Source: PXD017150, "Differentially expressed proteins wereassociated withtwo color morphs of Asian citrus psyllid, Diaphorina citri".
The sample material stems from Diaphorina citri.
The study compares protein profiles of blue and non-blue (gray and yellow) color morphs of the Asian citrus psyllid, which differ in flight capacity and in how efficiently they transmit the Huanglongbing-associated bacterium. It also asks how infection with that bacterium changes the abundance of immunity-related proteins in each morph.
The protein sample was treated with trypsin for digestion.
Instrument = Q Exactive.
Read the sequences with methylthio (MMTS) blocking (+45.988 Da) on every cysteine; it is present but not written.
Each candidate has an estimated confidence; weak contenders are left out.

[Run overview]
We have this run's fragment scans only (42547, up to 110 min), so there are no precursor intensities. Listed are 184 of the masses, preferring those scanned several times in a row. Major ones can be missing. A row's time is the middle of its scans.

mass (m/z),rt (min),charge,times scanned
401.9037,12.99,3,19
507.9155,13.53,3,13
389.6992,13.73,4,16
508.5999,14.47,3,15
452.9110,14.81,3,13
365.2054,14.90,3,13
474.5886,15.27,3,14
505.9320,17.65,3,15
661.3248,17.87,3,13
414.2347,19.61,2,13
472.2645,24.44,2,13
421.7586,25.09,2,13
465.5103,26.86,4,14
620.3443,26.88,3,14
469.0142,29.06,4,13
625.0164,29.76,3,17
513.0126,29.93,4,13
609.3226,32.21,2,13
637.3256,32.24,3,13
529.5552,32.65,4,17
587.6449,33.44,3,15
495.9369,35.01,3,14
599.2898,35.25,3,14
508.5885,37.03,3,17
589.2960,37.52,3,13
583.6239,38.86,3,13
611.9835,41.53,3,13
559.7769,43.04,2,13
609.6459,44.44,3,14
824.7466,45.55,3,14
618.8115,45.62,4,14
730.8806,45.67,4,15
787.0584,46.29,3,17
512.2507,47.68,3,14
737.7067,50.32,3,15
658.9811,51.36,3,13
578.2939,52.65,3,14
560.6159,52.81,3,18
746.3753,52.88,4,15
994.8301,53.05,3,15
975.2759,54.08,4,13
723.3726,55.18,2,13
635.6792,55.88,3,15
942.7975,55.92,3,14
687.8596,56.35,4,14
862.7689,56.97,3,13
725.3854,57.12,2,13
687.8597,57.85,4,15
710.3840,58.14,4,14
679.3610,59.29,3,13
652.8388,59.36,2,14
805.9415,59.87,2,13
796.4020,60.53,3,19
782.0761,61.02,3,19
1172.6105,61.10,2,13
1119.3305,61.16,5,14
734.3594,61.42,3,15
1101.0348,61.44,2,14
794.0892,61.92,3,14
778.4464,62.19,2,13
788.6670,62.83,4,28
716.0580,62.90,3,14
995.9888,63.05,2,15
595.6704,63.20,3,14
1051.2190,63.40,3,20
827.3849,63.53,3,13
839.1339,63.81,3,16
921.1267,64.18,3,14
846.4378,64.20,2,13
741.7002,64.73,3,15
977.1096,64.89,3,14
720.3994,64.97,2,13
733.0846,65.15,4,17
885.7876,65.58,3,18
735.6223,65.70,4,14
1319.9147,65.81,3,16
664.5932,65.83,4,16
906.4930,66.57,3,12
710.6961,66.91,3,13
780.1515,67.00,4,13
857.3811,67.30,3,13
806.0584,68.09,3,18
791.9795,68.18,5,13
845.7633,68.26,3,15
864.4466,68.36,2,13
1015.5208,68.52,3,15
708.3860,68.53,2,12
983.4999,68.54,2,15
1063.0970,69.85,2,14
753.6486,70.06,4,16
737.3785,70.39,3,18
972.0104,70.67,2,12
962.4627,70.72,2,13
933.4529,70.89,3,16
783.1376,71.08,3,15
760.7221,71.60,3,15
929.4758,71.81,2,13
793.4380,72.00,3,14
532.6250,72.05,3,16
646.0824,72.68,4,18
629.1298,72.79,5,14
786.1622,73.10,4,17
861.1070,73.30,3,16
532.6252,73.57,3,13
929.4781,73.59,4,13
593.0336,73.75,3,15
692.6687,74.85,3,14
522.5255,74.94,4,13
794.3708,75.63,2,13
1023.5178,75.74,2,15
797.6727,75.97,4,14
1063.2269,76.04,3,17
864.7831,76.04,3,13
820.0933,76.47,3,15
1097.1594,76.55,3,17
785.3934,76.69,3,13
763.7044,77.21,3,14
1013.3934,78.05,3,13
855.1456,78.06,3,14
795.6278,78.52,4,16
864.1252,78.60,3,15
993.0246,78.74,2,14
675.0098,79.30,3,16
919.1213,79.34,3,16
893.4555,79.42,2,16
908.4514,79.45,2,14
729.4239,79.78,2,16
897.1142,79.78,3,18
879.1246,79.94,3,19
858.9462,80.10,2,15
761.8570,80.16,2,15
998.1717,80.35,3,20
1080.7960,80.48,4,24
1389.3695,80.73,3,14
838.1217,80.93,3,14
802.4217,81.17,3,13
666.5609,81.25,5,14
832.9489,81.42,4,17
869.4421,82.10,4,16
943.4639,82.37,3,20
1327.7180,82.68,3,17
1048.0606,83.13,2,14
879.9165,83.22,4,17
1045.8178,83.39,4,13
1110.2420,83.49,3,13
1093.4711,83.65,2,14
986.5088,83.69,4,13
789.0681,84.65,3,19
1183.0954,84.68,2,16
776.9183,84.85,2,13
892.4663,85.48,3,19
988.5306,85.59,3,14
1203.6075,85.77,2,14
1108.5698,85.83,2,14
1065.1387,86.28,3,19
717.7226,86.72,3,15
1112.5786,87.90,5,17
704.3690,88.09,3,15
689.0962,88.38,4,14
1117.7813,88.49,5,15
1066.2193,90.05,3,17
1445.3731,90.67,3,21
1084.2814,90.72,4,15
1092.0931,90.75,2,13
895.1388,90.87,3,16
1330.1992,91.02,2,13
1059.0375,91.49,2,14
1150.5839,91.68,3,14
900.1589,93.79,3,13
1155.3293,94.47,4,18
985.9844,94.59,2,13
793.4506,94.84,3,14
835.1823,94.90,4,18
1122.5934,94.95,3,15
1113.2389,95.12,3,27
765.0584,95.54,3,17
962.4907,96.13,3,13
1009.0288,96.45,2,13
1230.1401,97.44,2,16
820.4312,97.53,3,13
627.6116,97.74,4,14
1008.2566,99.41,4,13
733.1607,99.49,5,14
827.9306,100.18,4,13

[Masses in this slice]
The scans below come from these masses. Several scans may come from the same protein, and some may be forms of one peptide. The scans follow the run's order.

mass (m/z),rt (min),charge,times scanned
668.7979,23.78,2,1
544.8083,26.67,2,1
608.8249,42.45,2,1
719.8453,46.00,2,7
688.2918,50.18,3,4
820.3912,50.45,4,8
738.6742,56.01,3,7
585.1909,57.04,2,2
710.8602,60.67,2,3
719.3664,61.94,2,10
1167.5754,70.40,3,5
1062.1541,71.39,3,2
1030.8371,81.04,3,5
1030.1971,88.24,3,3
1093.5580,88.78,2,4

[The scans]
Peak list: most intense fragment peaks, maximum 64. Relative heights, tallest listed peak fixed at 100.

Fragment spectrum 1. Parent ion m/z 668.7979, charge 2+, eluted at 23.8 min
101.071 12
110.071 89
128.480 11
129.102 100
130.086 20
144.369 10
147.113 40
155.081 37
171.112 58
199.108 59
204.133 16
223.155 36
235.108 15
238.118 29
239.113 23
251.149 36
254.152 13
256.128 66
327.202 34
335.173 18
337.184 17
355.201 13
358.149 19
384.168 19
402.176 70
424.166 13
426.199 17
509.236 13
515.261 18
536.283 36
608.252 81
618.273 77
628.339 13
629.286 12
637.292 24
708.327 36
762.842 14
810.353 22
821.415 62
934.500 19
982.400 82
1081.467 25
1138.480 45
ID: TPGVGDTTPSAGCK (secure)
Source protein: peptidylprolyl isomerase (LOC103508801, A0A3Q0IWR9)
Labelled peaks: y1 +K 147.113, y4 +AGC 424.166, y6 +PS 608.252, y8 +TT 810.353, y10 +GD 982.400, y11 +V 1081.467, y12 +G 1138.480, y13++ +P 618.273, b2 +TP 199.108, b3 +G 256.128, b4 +V 355.201, y1-H2O 129.102, y1-NH3 130.086, b3-H2O 238.118, b4-H2O 337.184, b6-H2O 509.236, a2 171.112, a4 327.202, internal PG 155.081, internal PGV 254.152, internal PGVGD 426.199

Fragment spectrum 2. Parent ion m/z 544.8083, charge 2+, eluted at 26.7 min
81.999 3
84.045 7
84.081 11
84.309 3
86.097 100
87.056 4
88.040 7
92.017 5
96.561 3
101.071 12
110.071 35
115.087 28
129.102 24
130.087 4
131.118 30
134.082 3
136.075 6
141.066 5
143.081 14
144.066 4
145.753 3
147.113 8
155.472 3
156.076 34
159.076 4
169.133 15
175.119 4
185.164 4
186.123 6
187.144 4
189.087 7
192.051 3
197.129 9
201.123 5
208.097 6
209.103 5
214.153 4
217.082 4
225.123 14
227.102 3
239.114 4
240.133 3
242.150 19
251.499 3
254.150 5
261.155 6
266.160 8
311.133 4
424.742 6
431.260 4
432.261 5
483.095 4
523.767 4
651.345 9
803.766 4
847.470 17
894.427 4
ID: LQPVGYGINK (secure)
Source protein: Elongation factor 1-beta (LOC103515208, Q0PXV3)
Labelled peaks: y1 +K 147.113, y2 +N 261.155, y4 +GI 431.260, y6 +GY 651.345, y8 +PV 847.470, b2 +LQ 242.150, y1-H2O 129.102, y1-NH3 130.087, b2-NH3 225.123, a2 214.153, internal PVG 254.150, immonium Q-NH3 84.045, immonium K-NH3 84.081, immonium L/I 86.097, immonium N 87.056, immonium Q 101.071, immonium Y 136.075

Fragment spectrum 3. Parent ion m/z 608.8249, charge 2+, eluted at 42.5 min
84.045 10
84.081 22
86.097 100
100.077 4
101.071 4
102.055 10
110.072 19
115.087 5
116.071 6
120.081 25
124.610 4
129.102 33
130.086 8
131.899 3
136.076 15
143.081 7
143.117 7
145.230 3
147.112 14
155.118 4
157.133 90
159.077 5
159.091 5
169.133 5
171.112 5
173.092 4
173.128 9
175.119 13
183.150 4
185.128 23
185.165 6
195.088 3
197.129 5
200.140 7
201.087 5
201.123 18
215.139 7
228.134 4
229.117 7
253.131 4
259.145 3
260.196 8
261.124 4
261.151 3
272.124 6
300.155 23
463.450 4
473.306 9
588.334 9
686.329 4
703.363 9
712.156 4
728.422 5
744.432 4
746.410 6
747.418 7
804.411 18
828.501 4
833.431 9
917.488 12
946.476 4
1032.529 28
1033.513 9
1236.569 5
ID: AIDLTDDGGVLK (secure)
Source protein: peptidylprolyl isomerase (LOC103508801, A0A3Q0IWR9)
Labelled peaks: y1 +K 147.112, y2 +L 260.196, y5 +GGV 473.306, y6 +D 588.334, y7 +D 703.363, y8 +T 804.411, y9 +L 917.488, y10 +D 1032.529, b2 +AI 185.128, b3 +D 300.155, y1-H2O 129.102, y1-NH3 130.086, y7-NH3 686.329, a2 157.133, internal LT-H2O 197.129, internal ID-CO 201.123, internal LT 215.139, internal ID 229.117, immonium K-NH3 84.081, immonium L/I 86.097

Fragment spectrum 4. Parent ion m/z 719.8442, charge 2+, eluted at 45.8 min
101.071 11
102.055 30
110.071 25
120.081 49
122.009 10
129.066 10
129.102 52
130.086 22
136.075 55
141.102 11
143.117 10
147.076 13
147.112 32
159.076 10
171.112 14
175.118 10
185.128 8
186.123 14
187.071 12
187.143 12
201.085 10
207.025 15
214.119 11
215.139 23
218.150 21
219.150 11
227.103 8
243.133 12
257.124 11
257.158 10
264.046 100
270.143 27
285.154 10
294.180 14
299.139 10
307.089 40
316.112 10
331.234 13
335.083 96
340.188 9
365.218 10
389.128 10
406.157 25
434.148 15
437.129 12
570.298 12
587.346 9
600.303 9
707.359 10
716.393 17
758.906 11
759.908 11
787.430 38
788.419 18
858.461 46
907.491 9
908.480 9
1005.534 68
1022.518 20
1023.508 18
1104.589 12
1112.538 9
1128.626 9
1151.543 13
ID: CGGAVFAAEQQLAK (secure)
Source protein: Muscle LIM protein Mlp84B-like (LOC103523001, A0A3Q0JJV1)
Labelled peaks: y1 +K 147.112, y2 +A 218.150, y3 +L 331.234, y5 +QQ 587.346, y6 +E 716.393, y7 +A 787.430, y8 +A 858.461, y9 +F 1005.534, b2 +CG 207.025, b3 +G 264.046, b4 +A 335.083, b5 +V 434.148, y1-H2O 129.102, y1-NH3 130.086, a1 122.009, a4 307.089, a5 406.157, internal GA 129.066, internal AV-CO 143.117, internal AV 171.112, internal LA 185.128, internal AE 201.085, internal QQ 257.124, internal GGAV 285.154, immonium Q 101.071, immonium E 102.055, immonium F 120.081

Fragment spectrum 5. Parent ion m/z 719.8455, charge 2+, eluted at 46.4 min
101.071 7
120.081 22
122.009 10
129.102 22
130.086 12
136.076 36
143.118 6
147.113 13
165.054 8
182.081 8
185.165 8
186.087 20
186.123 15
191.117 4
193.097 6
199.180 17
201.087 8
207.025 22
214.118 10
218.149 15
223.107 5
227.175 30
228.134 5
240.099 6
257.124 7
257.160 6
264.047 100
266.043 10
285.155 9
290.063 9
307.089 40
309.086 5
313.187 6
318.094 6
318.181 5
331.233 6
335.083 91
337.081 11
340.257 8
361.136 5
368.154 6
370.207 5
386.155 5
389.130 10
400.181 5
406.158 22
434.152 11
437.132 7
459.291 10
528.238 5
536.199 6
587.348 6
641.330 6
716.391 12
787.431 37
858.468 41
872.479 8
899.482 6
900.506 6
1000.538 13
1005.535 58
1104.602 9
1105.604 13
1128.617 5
The same precursor as scan 4. The peaks in common include scan 4's y1, y2, y3, y5, y6, y7, y8 and y9.
ID: CGGAVFAAEQQLAK (secure)
Source protein: Muscle LIM protein Mlp84B-like (LOC103523001, A0A3Q0JJV1)
Labelled peaks: y1 +K 147.113, y2 +A 218.149, y3 +L 331.233, y4 +Q 459.291, y5 +Q 587.348, y6 +E 716.391, y7 +A 787.431, y8 +A 858.468, y9 +F 1005.535, y10 +V 1104.602, b2 +CG 207.025, b3 +G 264.047, b4 +A 335.083, b5 +V 434.152, y1-H2O 129.102, y1-NH3 130.086, a1 122.009, a4 307.089, a5 406.158, internal GGA 186.087, internal AE 201.087, internal GAV 228.134, internal QQ 257.124, internal GGAV 285.155, internal QLA 313.187, internal AVF 318.181, internal QQL 370.207, internal AAEQ 400.181, immonium Q 101.071, immonium F 120.081

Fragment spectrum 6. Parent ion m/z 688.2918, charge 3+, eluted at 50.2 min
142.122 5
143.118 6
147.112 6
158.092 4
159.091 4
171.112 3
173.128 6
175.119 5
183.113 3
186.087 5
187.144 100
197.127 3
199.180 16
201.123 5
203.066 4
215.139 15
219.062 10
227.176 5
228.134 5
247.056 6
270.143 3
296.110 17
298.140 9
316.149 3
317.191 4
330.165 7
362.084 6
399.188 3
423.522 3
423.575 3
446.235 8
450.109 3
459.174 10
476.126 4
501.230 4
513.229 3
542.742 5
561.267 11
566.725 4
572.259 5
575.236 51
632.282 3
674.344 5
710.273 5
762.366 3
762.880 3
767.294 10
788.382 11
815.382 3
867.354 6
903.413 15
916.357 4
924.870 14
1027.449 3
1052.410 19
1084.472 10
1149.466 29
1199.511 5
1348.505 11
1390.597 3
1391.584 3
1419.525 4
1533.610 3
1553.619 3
ID: TLDSINACDGPDKDIYCK (secure)
Source protein: Muscle LIM protein Mlp84B-like (LOC103523001, A0A3Q0JJV1)
Labelled peaks: y1 +K 147.112, y2 +C 296.110, y3 +Y 459.174, y4 +I 572.259, y6 +KD 815.382, y8 +PD 1027.449, y9 +G 1084.472, y9++ 542.742, y10 +D 1199.511, y11 +C 1348.505, y12 +A 1419.525, y12++ 710.273, y13++ +N 767.294, y15++ +SI 867.354, y16++ +D 924.870, b2 +TL 215.139, b3 +D 330.165, y16-NH3++ 916.357, b2-H2O 197.127, b4-H2O 399.188, a2 187.144, internal NA-CO 158.092, internal SI-CO 173.128, internal SI-H2O 183.113, internal NA 186.087, internal SI 201.123, internal DS 203.066, internal IN 228.134, internal LDS-H2O 298.140, internal LDS 316.149, internal NACD 450.109
Another precursor seems to contribute: ILPCDNLDEAAR [z=2] - y1 175.119, b2 227.176, y3 317.191, y4 446.235, y6 674.344, y8 903.413, y9 1052.410, y10 1149.466

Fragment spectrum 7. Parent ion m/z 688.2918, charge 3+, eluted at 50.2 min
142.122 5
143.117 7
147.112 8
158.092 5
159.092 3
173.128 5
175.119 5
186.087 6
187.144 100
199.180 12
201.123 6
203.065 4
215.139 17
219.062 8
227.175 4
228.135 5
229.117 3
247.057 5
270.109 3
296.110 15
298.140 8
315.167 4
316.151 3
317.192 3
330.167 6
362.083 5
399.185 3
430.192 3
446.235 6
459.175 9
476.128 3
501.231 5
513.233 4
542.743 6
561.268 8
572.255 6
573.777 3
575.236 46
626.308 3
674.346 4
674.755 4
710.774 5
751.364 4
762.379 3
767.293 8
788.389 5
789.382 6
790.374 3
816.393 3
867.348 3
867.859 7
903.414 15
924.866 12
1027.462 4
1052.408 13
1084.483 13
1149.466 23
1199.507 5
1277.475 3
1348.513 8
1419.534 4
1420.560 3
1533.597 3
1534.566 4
The same precursor as scan 6 and at about the same time. The peaks in common include that scan's y9, y9++, y10, y11, y12, y13++, y15++ and y16++.
ID: TLDSINACDGPDKDIYCK (secure)
Source protein: Muscle LIM protein Mlp84B-like (LOC103523001, A0A3Q0JJV1)
Labelled peaks: y1 +K 147.112, y2 +C 296.110, y3 +Y 459.175, y4 +I 572.255, y8 1027.462, y9 +G 1084.483, y9++ 542.743, y10 +D 1199.507, y11 +C 1348.513, y11++ 674.755, y12 +A 1419.534, y13 +N 1533.597, y13++ 767.293, y15++ +SI 867.348, y16++ +D 924.866, b2 +TL 215.139, b3 +D 330.167, b4-H2O 399.185, b6-H2O 626.308, a2 187.144, internal NA-CO 158.092, internal SI-CO 173.128, internal NA 186.087, internal SI 201.123, internal DS 203.065, internal IN 228.135, internal LD 229.117, internal DGP 270.109, internal LDS-H2O 298.140, internal SIN 315.167, internal LDS 316.151, internal DSIN 430.192
Another precursor seems to contribute: ILPCDNLDEAAR [z=2] - y1 175.119, b2 227.175, y3 317.192, y4 446.235, y6 674.346, y7 788.389, y8 903.414, y9 1052.408, y10 1149.466

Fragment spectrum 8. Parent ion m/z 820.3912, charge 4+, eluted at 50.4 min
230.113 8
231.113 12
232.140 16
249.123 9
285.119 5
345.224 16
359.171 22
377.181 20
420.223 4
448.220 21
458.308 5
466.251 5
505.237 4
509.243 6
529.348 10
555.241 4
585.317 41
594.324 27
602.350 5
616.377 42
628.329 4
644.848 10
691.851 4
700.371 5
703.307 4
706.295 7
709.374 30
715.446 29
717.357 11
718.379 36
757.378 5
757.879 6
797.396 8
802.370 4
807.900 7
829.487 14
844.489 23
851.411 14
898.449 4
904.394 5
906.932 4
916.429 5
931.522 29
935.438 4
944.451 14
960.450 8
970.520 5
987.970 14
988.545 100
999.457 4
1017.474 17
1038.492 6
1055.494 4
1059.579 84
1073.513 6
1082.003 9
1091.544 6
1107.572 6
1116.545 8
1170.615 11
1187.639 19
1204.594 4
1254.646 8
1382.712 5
ID: GFGYGHSPTLVSTSGESTMQFYDARPTSGLK (secure)
Source protein: Muscle LIM protein Mlp84B-like (LOC103523001, A0A3Q0JJV1)
Labelled peaks: y6 602.350, y8 +AR 829.487, y10 +YD 1107.572, y11 +F 1254.646, y12 +Q 1382.712, y12++ 691.851, y13++ +M 757.378, y14++ +T 807.900, y15++ +S 851.411, y17++ +GE 944.451, y18++ +S 987.970, y19++ +T 1038.492, y20++ +S 1082.003, b7 706.295, b9 +PT 904.394, b10 +L 1017.474, b10++ 509.243, b11 +V 1116.545, y6-NH3 585.317, y16-H2O++ 906.932, y17-H2O++ 935.438, b10-H2O 999.457, y13++ isotope 757.879

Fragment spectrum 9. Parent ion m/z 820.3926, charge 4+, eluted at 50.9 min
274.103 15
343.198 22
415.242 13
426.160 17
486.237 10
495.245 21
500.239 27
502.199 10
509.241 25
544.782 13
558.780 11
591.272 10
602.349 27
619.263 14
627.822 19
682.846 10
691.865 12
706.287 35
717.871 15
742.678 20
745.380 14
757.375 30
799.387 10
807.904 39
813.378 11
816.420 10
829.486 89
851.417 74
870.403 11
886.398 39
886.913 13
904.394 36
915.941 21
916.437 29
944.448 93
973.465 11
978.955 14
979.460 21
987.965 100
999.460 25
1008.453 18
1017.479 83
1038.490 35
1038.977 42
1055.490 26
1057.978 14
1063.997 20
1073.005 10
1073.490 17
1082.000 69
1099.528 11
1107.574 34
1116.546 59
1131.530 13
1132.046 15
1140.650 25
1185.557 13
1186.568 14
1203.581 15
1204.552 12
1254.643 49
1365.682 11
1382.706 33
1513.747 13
The same precursor as scan 8. Shared peaks include scan 8's y12++, y13++, y14++, y15++, y17++, y18++, y19++ and y20++.
ID: GFGYGHSPTLVSTSGESTMQFYDARPTSGLK (secure)
Source protein: Muscle LIM protein Mlp84B-like (LOC103523001, A0A3Q0JJV1)
Labelled peaks: y6 602.349, y8 +AR 829.486, y8++ 415.242, y10 +YD 1107.574, y11 +F 1254.643, y11++ 627.822, y12 +Q 1382.706, y12++ 691.865, y13 +M 1513.747, y13++ 757.375, y14++ +T 807.904, y15++ +S 851.417, y16++ +E 915.941, y17++ +G 944.448, y18++ +S 987.965, y19++ +T 1038.490, y20++ +S 1082.000, y21++ +V 1131.530, b6 619.263, b7 +S 706.287, b9 +PT 904.394, b10 +L 1017.479, b10++ 509.241, b11 +V 1116.546, b11++ 558.780, b12 +S 1203.581, y12-NH3 1365.682, y12-H2O++ 682.846, y14-NH3++ 799.387, y18-H2O++ 978.955, y18-NH3++ 979.460, y20-H2O++ 1073.005, y20-NH3++ 1073.490, b10-H2O 999.460, b10-H2O++ 500.239, b12-H2O 1185.557, internal SGE 274.103, y16++ isotope 916.437, b12-H2O isotope 1186.568

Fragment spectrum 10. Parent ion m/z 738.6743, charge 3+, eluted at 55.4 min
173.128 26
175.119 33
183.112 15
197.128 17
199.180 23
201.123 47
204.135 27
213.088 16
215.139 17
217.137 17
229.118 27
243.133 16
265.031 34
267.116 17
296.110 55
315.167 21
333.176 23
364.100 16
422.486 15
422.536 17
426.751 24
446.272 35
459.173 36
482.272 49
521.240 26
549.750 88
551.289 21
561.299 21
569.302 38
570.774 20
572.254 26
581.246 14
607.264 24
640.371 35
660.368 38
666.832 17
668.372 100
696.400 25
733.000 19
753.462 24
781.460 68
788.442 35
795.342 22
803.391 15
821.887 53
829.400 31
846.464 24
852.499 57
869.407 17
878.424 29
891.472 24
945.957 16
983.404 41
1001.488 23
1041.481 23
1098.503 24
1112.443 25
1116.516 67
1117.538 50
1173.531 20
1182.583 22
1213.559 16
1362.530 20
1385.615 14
ID: RPLDSVLACDGPDKEIYCK (secure)
Source protein: Muscle LIM protein Mlp84B-like (LOC103523001, A0A3Q0JJV1)
Labelled peaks: y2 +CK 296.110, y3 +Y 459.173, y4 +I 572.254, y6 +KE 829.400, y8 +PD 1041.481, y8++ 521.240, y9 +G 1098.503, y9++ 549.750, y10++ +D 607.264, y11 +C 1362.530, b4 482.272, b5 +S 569.302, b6 +V 668.372, b7 +L 781.460, b8 +A 852.499, b8++ 426.751, b9 +C 1001.488, b10 +D 1116.516, b11 +G 1173.531, b13 +PD 1385.615, b15++ +KE 821.887, b16++ +I 878.424, b3-H2O++ 175.119, b5-H2O 551.289, b16-H2O++ 869.407, a7 753.462, parent-NH3+++ 733.000, internal LD-CO 201.123, internal PD 213.088, internal EI-CO 215.139, internal LD 229.118, internal EI 243.133, internal CD 265.031

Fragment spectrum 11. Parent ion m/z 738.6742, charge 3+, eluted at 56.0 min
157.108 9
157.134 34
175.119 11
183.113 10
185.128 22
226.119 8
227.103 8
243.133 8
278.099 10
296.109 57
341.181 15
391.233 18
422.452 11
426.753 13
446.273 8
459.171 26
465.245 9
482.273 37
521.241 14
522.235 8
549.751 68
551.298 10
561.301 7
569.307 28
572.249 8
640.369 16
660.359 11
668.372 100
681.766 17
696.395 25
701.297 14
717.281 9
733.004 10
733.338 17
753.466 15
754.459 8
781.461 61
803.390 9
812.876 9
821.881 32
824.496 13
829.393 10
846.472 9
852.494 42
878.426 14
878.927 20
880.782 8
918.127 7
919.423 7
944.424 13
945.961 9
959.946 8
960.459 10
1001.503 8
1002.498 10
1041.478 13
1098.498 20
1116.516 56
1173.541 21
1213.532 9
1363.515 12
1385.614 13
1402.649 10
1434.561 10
Same precursor as scan 10. Shared peaks include that scan's y2, y3, y4, y6, y8, y8++, y9 and y9++.
ID: RPLDSVLACDGPDKEIYCK (secure)
Source protein: Muscle LIM protein Mlp84B-like (LOC103523001, A0A3Q0JJV1)
Labelled peaks: y2 +CK 296.109, y3 +Y 459.171, y4 +I 572.249, y5 +E 701.297, y6 +K 829.393, y7 +D 944.424, y8 +P 1041.478, y8++ 521.241, y9 +G 1098.498, y9++ 549.751, y10 +D 1213.532, y11++ +C 681.766, y12++ +A 717.281, b4 482.273, b5 +S 569.307, b6 +V 668.372, b7 +L 781.461, b7++ 391.233, b8 +A 852.494, b8++ 426.753, b9 +C 1001.503, b10 +D 1116.516, b11 +G 1173.541, b13 +PD 1385.614, b15++ +KE 821.881, b16++ +I 878.426, b17++ +Y 959.946, y2-H2O 278.099, b3-H2O++ 175.119, b4-NH3 465.245, b5-H2O 551.298, b15-H2O++ 812.876, a7 753.466, a8 824.496, parent-NH3+++ 733.004, internal LA-CO 157.134, internal LA 185.128, internal EI 243.133, internal PDK 341.181, parent-NH3+++ isotope 733.338, b16++ isotope 878.927, b9 isotope 1002.498

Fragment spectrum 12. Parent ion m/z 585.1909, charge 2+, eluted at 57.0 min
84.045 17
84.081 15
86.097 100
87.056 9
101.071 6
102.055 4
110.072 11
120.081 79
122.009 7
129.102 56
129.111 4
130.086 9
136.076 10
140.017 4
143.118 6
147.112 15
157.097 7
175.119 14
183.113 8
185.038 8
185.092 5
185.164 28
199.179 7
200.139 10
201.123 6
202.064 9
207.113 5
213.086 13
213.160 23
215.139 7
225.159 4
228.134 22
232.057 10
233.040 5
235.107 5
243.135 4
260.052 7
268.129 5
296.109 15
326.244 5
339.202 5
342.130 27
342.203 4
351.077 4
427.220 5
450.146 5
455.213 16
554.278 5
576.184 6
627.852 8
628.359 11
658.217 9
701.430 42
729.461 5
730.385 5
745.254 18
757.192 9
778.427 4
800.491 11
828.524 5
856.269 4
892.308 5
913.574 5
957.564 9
ID: QCFSCNVCK (secure)
Source protein: Muscle LIM protein Mlp84B-like (LOC103523001, A0A3Q0JJV1)
Labelled peaks: y1 +K 147.112, y2 +C 296.109, y5 +CNV 658.217, y6 +S 745.254, y1-H2O 129.102, y1-NH3 130.086, b2-H2O 260.052, b6-H2O 757.192, a1 101.071, parent-H2O++ 576.184, internal SCN 351.077, internal SCNV 450.146, immonium Q-NH3 84.045, immonium K-NH3 84.081, immonium N 87.056, immonium F 120.081

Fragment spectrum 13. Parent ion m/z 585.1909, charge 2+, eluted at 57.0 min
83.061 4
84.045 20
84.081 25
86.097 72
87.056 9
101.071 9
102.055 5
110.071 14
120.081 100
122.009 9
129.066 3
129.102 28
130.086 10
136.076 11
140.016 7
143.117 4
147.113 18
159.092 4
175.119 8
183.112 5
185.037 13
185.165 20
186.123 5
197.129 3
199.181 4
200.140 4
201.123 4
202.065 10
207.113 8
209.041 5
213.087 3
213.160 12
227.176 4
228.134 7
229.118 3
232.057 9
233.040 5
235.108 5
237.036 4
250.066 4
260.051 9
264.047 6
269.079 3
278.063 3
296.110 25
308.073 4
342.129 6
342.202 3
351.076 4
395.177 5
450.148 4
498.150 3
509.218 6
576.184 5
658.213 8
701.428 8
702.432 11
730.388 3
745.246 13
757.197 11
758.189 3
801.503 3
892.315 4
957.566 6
Same precursor as scan 12 and at about the same time. Shared peaks include scan 12's y1, y2, y5 and y6.
ID: QCFSCNVCK (secure)
Source protein: Muscle LIM protein Mlp84B-like (LOC103523001, A0A3Q0JJV1)
Labelled peaks: y1 +K 147.113, y2 +C 296.110, y3 +V 395.177, y4 +N 509.218, y5 +C 658.213, y6 +S 745.246, y7 +F 892.315, b2 +QC 278.063, y1-H2O 129.102, y1-NH3 130.086, b2-H2O 260.051, b6-H2O 757.197, a1 101.071, a2 250.066, parent-H2O++ 576.184, internal SCN 351.076, internal SCNV 450.148, immonium Q-NH3 84.045, immonium K-NH3 84.081, immonium N 87.056, immonium F 120.081

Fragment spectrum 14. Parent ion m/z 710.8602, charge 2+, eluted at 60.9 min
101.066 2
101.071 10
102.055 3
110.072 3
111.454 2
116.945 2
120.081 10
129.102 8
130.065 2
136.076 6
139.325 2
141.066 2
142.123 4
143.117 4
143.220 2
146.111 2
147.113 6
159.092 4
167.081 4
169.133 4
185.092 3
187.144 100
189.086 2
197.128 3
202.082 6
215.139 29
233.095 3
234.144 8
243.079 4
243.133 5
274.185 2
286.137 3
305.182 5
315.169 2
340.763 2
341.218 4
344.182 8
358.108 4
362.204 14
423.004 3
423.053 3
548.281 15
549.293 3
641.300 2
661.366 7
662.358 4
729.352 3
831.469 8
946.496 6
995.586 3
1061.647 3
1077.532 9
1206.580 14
ID: TIEMDGLLWGASK (secure)
Source protein: Elongation factor 1-beta (LOC103515208, Q0PXV3)
Labelled peaks: y1 +K 147.113, y2 +S 234.144, y3 +A 305.182, y4 +G 362.204, y5 +W 548.281, y6 +L 661.366, y8 +GL 831.469, y9 +D 946.496, y10 +M 1077.532, y11 +E 1206.580, b2 +TI 215.139, b3 +E 344.182, y1-H2O 129.102, b2-H2O 197.128, a2 187.144, internal IE 243.133, internal DGL 286.137, immonium E 102.055, immonium W 159.092

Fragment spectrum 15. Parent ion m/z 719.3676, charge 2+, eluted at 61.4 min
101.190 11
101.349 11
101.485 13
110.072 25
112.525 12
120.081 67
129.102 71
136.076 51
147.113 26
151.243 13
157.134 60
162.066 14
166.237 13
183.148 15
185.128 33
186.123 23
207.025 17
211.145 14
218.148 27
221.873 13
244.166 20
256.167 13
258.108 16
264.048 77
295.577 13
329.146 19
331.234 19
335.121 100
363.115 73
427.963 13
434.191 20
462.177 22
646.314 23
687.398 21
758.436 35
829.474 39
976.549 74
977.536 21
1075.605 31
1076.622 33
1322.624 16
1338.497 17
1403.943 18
ID: CGGVVFAAEQVLAK (secure)
Source protein: Muscle LIM protein Mlp84B-like (LOC103523001, A0A3Q0JJV1)
Labelled peaks: y1 +K 147.113, y2 +A 218.148, y3 +L 331.234, y6 +EQV 687.398, y7 +A 758.436, y8 +A 829.474, y9 +F 976.549, y10 +V 1075.605, b2 +CG 207.025, b3 +G 264.048, b4 +V 363.115, b5 +V 462.177, y1-H2O 129.102, a4 335.121, internal LA-CO 157.134, internal LA 185.128, internal EQ 258.108, internal AEQ 329.146, immonium F 120.081

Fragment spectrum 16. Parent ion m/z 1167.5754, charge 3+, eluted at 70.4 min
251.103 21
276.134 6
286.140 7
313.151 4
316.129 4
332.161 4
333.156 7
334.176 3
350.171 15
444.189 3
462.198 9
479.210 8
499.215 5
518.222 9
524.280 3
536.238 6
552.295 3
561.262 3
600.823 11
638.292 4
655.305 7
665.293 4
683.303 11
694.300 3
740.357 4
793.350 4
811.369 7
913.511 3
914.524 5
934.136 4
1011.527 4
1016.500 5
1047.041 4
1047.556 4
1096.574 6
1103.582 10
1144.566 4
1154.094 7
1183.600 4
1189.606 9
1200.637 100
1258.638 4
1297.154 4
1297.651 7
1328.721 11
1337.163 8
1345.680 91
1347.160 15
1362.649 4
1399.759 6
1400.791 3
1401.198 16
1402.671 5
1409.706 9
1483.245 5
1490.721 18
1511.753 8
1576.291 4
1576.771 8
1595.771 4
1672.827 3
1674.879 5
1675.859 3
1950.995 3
ID: SYVEGFQPSQADVAAFEQFAKPPPSNLAYVSR (secure)
Source protein: Elongation factor 1-beta (LOC103515208, Q0PXV3)
Labelled peaks: y4 524.280, y10 1103.582, y10++ 552.295, y11 +P 1200.637, y11++ 600.823, y12 +K 1328.721, y13 +A 1399.759, y15 +QF 1674.879, y17 +FE 1950.995, y18++ +A 1011.527, y19++ +A 1047.041, y20++ +V 1096.574, y21++ +D 1154.094, y22++ +A 1189.606, y24++ +SQ 1297.154, y25++ +P 1345.680, y26++ +Q 1409.706, y27++ +F 1483.245, y28++ +G 1511.753, y29++ +E 1576.291, b2 +SY 251.103, b3 +V 350.171, b4 +E 479.210, b5 +G 536.238, b6 +F 683.303, b7 +Q 811.369, y11-NH3 1183.600, y25-NH3++ 1337.163, y26-NH3++ 1401.198, b3-H2O 332.161, b5-H2O 518.222, b6-H2O 665.293, b7-H2O 793.350, a6 655.305, internal FQ 276.134, internal VEG 286.140, internal QPS 313.151, internal GFQ 333.156, internal AYV 334.176, internal EGFQ 462.198, internal PSQAD 499.215, y24++ isotope 1297.651

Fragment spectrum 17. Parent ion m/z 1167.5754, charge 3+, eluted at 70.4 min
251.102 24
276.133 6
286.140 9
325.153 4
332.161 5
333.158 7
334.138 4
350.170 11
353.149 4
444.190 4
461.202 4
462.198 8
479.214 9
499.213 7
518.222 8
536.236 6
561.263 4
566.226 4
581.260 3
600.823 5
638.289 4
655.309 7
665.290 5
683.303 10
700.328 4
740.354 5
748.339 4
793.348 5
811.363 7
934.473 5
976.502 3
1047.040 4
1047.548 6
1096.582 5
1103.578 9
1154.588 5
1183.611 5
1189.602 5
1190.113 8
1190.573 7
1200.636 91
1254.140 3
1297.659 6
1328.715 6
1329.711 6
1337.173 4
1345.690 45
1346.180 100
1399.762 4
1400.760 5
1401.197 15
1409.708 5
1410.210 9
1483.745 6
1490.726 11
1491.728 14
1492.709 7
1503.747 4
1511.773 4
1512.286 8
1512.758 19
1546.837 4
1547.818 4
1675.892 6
Same precursor as scan 16 and at about the same time. The peaks in common include scan 16's y12, y13, y19++, y20++, y22++, y25++, y26++ and y28++.
ID: SYVEGFQPSQADVAAFEQFAKPPPSNLAYVSR (probable)
Source protein: Elongation factor 1-beta (LOC103515208, Q0PXV3)
Labelled peaks: y10 1103.578, y11 +P 1200.636, y11++ 600.823, y12 +K 1328.715, y13 +A 1399.762, y14 +F 1546.837, y19++ 1047.040, y20++ +V 1096.582, y22++ +AD 1189.602, y25++ +PSQ 1345.690, y26++ +Q 1409.708, y28++ +GF 1511.773, b2 +SY 251.102, b3 +V 350.170, b4 +E 479.214, b5 +G 536.236, b6 +F 683.303, b7 +Q 811.363, y11-NH3 1183.611, y25-NH3++ 1337.173, y26-NH3++ 1401.197, b3-H2O 332.161, b4-H2O 461.202, b5-H2O 518.222, b6-H2O 665.290, b7-H2O 793.348, b22-H2O++ 1190.573, a6 655.309, internal FQ 276.133, internal VEG 286.140, internal GFQ 333.158, internal EGF 334.138, internal EGFQ 462.198, internal PSQAD 499.213, y19++ isotope 1047.548, y22++ isotope 1190.113, y12 isotope 1329.711, y13 isotope 1400.760, y26++ isotope 1410.210, y28++ isotope 1512.286

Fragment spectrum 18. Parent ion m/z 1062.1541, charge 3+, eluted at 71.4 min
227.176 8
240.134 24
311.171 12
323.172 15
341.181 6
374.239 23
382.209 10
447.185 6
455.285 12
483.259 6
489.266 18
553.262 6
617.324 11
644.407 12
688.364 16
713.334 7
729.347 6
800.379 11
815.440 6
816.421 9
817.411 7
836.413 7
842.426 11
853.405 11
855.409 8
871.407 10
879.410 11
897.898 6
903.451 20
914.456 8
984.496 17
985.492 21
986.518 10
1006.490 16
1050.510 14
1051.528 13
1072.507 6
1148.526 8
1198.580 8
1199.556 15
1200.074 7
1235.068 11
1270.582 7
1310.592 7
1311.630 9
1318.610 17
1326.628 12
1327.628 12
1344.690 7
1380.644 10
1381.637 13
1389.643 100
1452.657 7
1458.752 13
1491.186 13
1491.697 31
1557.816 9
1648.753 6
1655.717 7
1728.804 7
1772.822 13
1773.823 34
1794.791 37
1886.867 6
ID: no confident match

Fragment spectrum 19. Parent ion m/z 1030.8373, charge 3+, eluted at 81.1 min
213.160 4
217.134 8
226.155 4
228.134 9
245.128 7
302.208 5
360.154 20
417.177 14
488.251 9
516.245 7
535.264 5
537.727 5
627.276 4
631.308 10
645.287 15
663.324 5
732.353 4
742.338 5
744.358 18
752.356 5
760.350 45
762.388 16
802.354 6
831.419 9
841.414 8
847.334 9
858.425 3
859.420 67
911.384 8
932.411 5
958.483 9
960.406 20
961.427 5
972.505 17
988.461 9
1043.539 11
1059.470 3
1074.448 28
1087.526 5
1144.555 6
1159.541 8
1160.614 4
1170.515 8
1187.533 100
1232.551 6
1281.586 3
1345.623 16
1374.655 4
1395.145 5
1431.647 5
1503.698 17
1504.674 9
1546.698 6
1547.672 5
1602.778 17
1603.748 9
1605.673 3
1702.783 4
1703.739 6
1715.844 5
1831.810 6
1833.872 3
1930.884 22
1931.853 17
ID: unknown

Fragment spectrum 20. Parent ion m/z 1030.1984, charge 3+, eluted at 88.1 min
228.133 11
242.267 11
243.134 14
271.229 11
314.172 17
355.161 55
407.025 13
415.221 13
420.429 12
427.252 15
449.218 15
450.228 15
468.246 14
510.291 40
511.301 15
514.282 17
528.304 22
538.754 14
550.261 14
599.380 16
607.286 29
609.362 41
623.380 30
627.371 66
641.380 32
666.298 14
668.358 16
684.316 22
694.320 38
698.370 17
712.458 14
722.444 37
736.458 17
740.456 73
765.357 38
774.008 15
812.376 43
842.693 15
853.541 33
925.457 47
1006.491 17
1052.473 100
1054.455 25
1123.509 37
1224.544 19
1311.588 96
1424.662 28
ID: VTLAELIIPAADLSEQISTAGTEASGTGNMK (probable)
Source protein: Alpha-1,4 glucan phosphorylase (LOC103512901, A0A1S3D7F9)
Labelled peaks: y4 449.218, y5 +T 550.261, y6 +G 607.286, y7 +S 694.320, y8 +A 765.357, y11 +GTE 1052.473, y12 +A 1123.509, y13 +T 1224.544, y14 +S 1311.588, y15 +I 1424.662, b5 514.282, b6 +L 627.371, b7 +I 740.456, b8 +I 853.541, b6-H2O 609.362, b7-H2O 722.444, a6 599.380, a7 712.458, internal EL 243.134, internal LAE 314.172, internal PAAD 355.161, internal TLAE 415.221, internal PAADL 468.246

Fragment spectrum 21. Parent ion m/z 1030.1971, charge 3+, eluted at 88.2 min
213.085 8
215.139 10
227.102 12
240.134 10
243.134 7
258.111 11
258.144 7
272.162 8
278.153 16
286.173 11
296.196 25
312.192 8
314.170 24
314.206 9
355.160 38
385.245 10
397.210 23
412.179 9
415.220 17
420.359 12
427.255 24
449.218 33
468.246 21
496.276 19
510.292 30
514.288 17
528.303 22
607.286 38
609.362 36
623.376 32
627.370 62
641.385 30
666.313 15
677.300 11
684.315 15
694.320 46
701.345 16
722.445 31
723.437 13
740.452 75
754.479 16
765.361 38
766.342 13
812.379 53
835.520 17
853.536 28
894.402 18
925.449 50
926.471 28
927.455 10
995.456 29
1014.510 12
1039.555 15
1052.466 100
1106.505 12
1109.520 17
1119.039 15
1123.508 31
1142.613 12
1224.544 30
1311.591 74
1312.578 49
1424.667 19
Same precursor as scan 20 and at about the same time. Shared peaks include scan 20's y6, y7, y8, y11, y12, y13, y14 and y15.
ID: VTLAELIIPAADLSEQISTAGTEASGTGNMK (secure)
Source protein: Alpha-1,4 glucan phosphorylase (LOC103512901, A0A1S3D7F9)
Labelled peaks: y2 +MK 278.153, y4 +GN 449.218, y6 +GT 607.286, y7 +S 694.320, y8 +A 765.361, y9 +E 894.402, y10 +T 995.456, y11 +G 1052.466, y12 +A 1123.508, y13 +T 1224.544, y14 +S 1311.591, y15 +I 1424.667, b3 +VTL 314.206, b4 +A 385.245, b5 +E 514.288, b6 +L 627.370, b7 +I 740.452, b8 +I 853.536, y7-NH3 677.300, y23-H2O++ 1109.520, b3-H2O 296.196, b5-H2O 496.276, b6-H2O 609.362, b7-H2O 722.445, b8-H2O 835.520, internal TL 215.139, internal PAA 240.134, internal EL 243.134, internal EQ 258.111, internal TLA 286.173, internal LAE 314.170, internal PAAD 355.160, internal TLAE 415.220, internal LAEL 427.255, internal PAADL 468.246

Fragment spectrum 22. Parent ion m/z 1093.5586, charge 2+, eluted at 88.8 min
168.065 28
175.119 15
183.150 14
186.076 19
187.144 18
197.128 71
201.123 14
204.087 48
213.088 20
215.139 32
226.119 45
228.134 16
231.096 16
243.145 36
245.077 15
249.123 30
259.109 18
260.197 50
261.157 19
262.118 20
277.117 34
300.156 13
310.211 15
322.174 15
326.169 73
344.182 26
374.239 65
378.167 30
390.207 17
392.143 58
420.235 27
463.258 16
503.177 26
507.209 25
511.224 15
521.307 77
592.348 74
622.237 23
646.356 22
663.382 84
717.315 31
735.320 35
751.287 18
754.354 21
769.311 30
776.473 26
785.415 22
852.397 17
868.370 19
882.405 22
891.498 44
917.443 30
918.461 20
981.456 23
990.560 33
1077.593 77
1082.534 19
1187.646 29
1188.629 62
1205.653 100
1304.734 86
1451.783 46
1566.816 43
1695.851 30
ID: ITEFEDFVQSVDIAAFNKI (secure)
Source protein: Elongation factor 1-beta (LOC103515208, Q0PXV3)
Labelled peaks: y2 +KI 260.197, y3 +N 374.239, y4 +F 521.307, y5 +A 592.348, y6 +A 663.382, y7 +I 776.473, y8 +D 891.498, y9 +V 990.560, y10 +S 1077.593, y11 +Q 1205.653, y13 +FV 1451.783, y14 +D 1566.816, y15 +E 1695.851, b2 +IT 215.139, b3 +E 344.182, b6 +FED 735.320, b8 +FV 981.456, y6-NH3 646.356, y11-H2O 1187.646, y11-NH3 1188.629, b2-H2O 197.128, b3-H2O 326.169, b6-H2O 717.315, a2 187.144, internal TE-H2O 213.088, internal VQ 228.134, internal TE 231.096, internal NK 243.145, internal ED 245.077, internal EF-CO 249.123, internal EF-H2O 259.109, internal FN 262.118, internal EF 277.117, internal DIA 300.156, internal TEF 378.167, internal FED 392.143, internal TEFE 507.209

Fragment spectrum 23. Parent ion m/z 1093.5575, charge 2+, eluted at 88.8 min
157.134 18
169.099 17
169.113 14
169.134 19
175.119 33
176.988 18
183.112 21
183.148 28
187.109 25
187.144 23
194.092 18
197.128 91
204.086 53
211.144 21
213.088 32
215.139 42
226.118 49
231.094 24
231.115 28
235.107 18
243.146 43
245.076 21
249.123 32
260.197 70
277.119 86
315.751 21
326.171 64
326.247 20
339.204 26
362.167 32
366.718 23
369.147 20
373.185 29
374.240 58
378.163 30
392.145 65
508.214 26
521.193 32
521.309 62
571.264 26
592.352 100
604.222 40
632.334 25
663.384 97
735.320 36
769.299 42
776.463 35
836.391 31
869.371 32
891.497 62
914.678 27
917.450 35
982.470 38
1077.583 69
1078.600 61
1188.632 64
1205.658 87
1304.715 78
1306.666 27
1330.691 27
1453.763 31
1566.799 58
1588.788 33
Same precursor as scan 22 and at about the same time. The peaks in common include that scan's y4, y5, y6, y7, y8, y10, y11 and y14.
ID: ITEFEDFVQSVDIAAFNKI (secure)
Source protein: Elongation factor 1-beta (LOC103515208, Q0PXV3)
Labelled peaks: y2 +KI 260.197, y3 +N 374.240, y4 +F 521.309, y5 +A 592.352, y6 +A 663.384, y7 +I 776.463, y8 +D 891.497, y10 +SV 1077.583, y11 +Q 1205.658, y12 +V 1304.715, y14 +DF 1566.799, b2 +IT 215.139, b6 735.320, y11-NH3 1188.632, b2-H2O 197.128, b3-H2O 326.171, a2 187.144, internal SV-H2O 169.099, internal SV 187.109, internal NK 243.146, internal ED 245.076, internal EF-CO 249.123, internal EF 277.119, internal TEF 378.163, internal FED 392.145

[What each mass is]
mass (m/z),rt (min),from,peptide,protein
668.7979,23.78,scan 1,TPGVGDTTPSAGCK,peptidylprolyl isomerase (A0A3Q0IWR9)
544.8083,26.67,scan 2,LQPVGYGINK,Elongation factor 1-beta (Q0PXV3)
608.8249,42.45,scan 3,AIDLTDDGGVLK,peptidylprolyl isomerase (A0A3Q0IWR9)
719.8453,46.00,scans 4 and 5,CGGAVFAAEQQLAK,Muscle LIM protein Mlp84B-like (A0A3Q0JJV1)
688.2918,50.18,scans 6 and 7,TLDSINACDGPDKDIYCK,Muscle LIM protein Mlp84B-like (A0A3Q0JJV1)
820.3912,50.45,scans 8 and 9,GFGYGHSPTLVSTSGESTMQFYDARPTSGLK,Muscle LIM protein Mlp84B-like (A0A3Q0JJV1)
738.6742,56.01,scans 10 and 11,RPLDSVLACDGPDKEIYCK,Muscle LIM protein Mlp84B-like (A0A3Q0JJV1)
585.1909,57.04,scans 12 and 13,QCFSCNVCK,Muscle LIM protein Mlp84B-like (A0A3Q0JJV1)
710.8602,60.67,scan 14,TIEMDGLLWGASK,Elongation factor 1-beta (Q0PXV3)
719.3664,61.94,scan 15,CGGVVFAAEQVLAK,Muscle LIM protein Mlp84B-like (A0A3Q0JJV1)
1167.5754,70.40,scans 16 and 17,SYVEGFQPSQADVAAFEQFAKPPPSNLAYVSR,Elongation factor 1-beta (Q0PXV3)
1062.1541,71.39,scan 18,unlabelled,-
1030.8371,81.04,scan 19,unlabelled,-
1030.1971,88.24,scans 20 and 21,VTLAELIIPAADLSEQISTAGTEASGTGNMK,"Alpha-1,4 glucan phosphorylase (A0A1S3D7F9)"
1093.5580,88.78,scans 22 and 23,ITEFEDFVQSVDIAAFNKI,Elongation factor 1-beta (Q0PXV3)

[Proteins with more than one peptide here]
- Scans 1 and 3: 2 peptides of peptidylprolyl isomerase (LOC103508801, A0A3Q0IWR9). These scans cover residues 6-17 and 21-34 of its 410 residues.
- Scans 2, 14, 16, 17, 22 and 23: 4 peptides of Elongation factor 1-beta (LOC103515208, Q0PXV3). These scans cover residues 23-54, 153-175 and 196-214 of its 214 residues.
- Scans 4, 5, 6, 7, 8, 9, 10, 11, 12, 13 and 15: 6 peptides of Muscle LIM protein Mlp84B-like (LOC103523001, A0A3Q0JJV1). These scans cover residues 36-49, 66-83, 139-152, 159-186 and 197-227 of its 248 residues.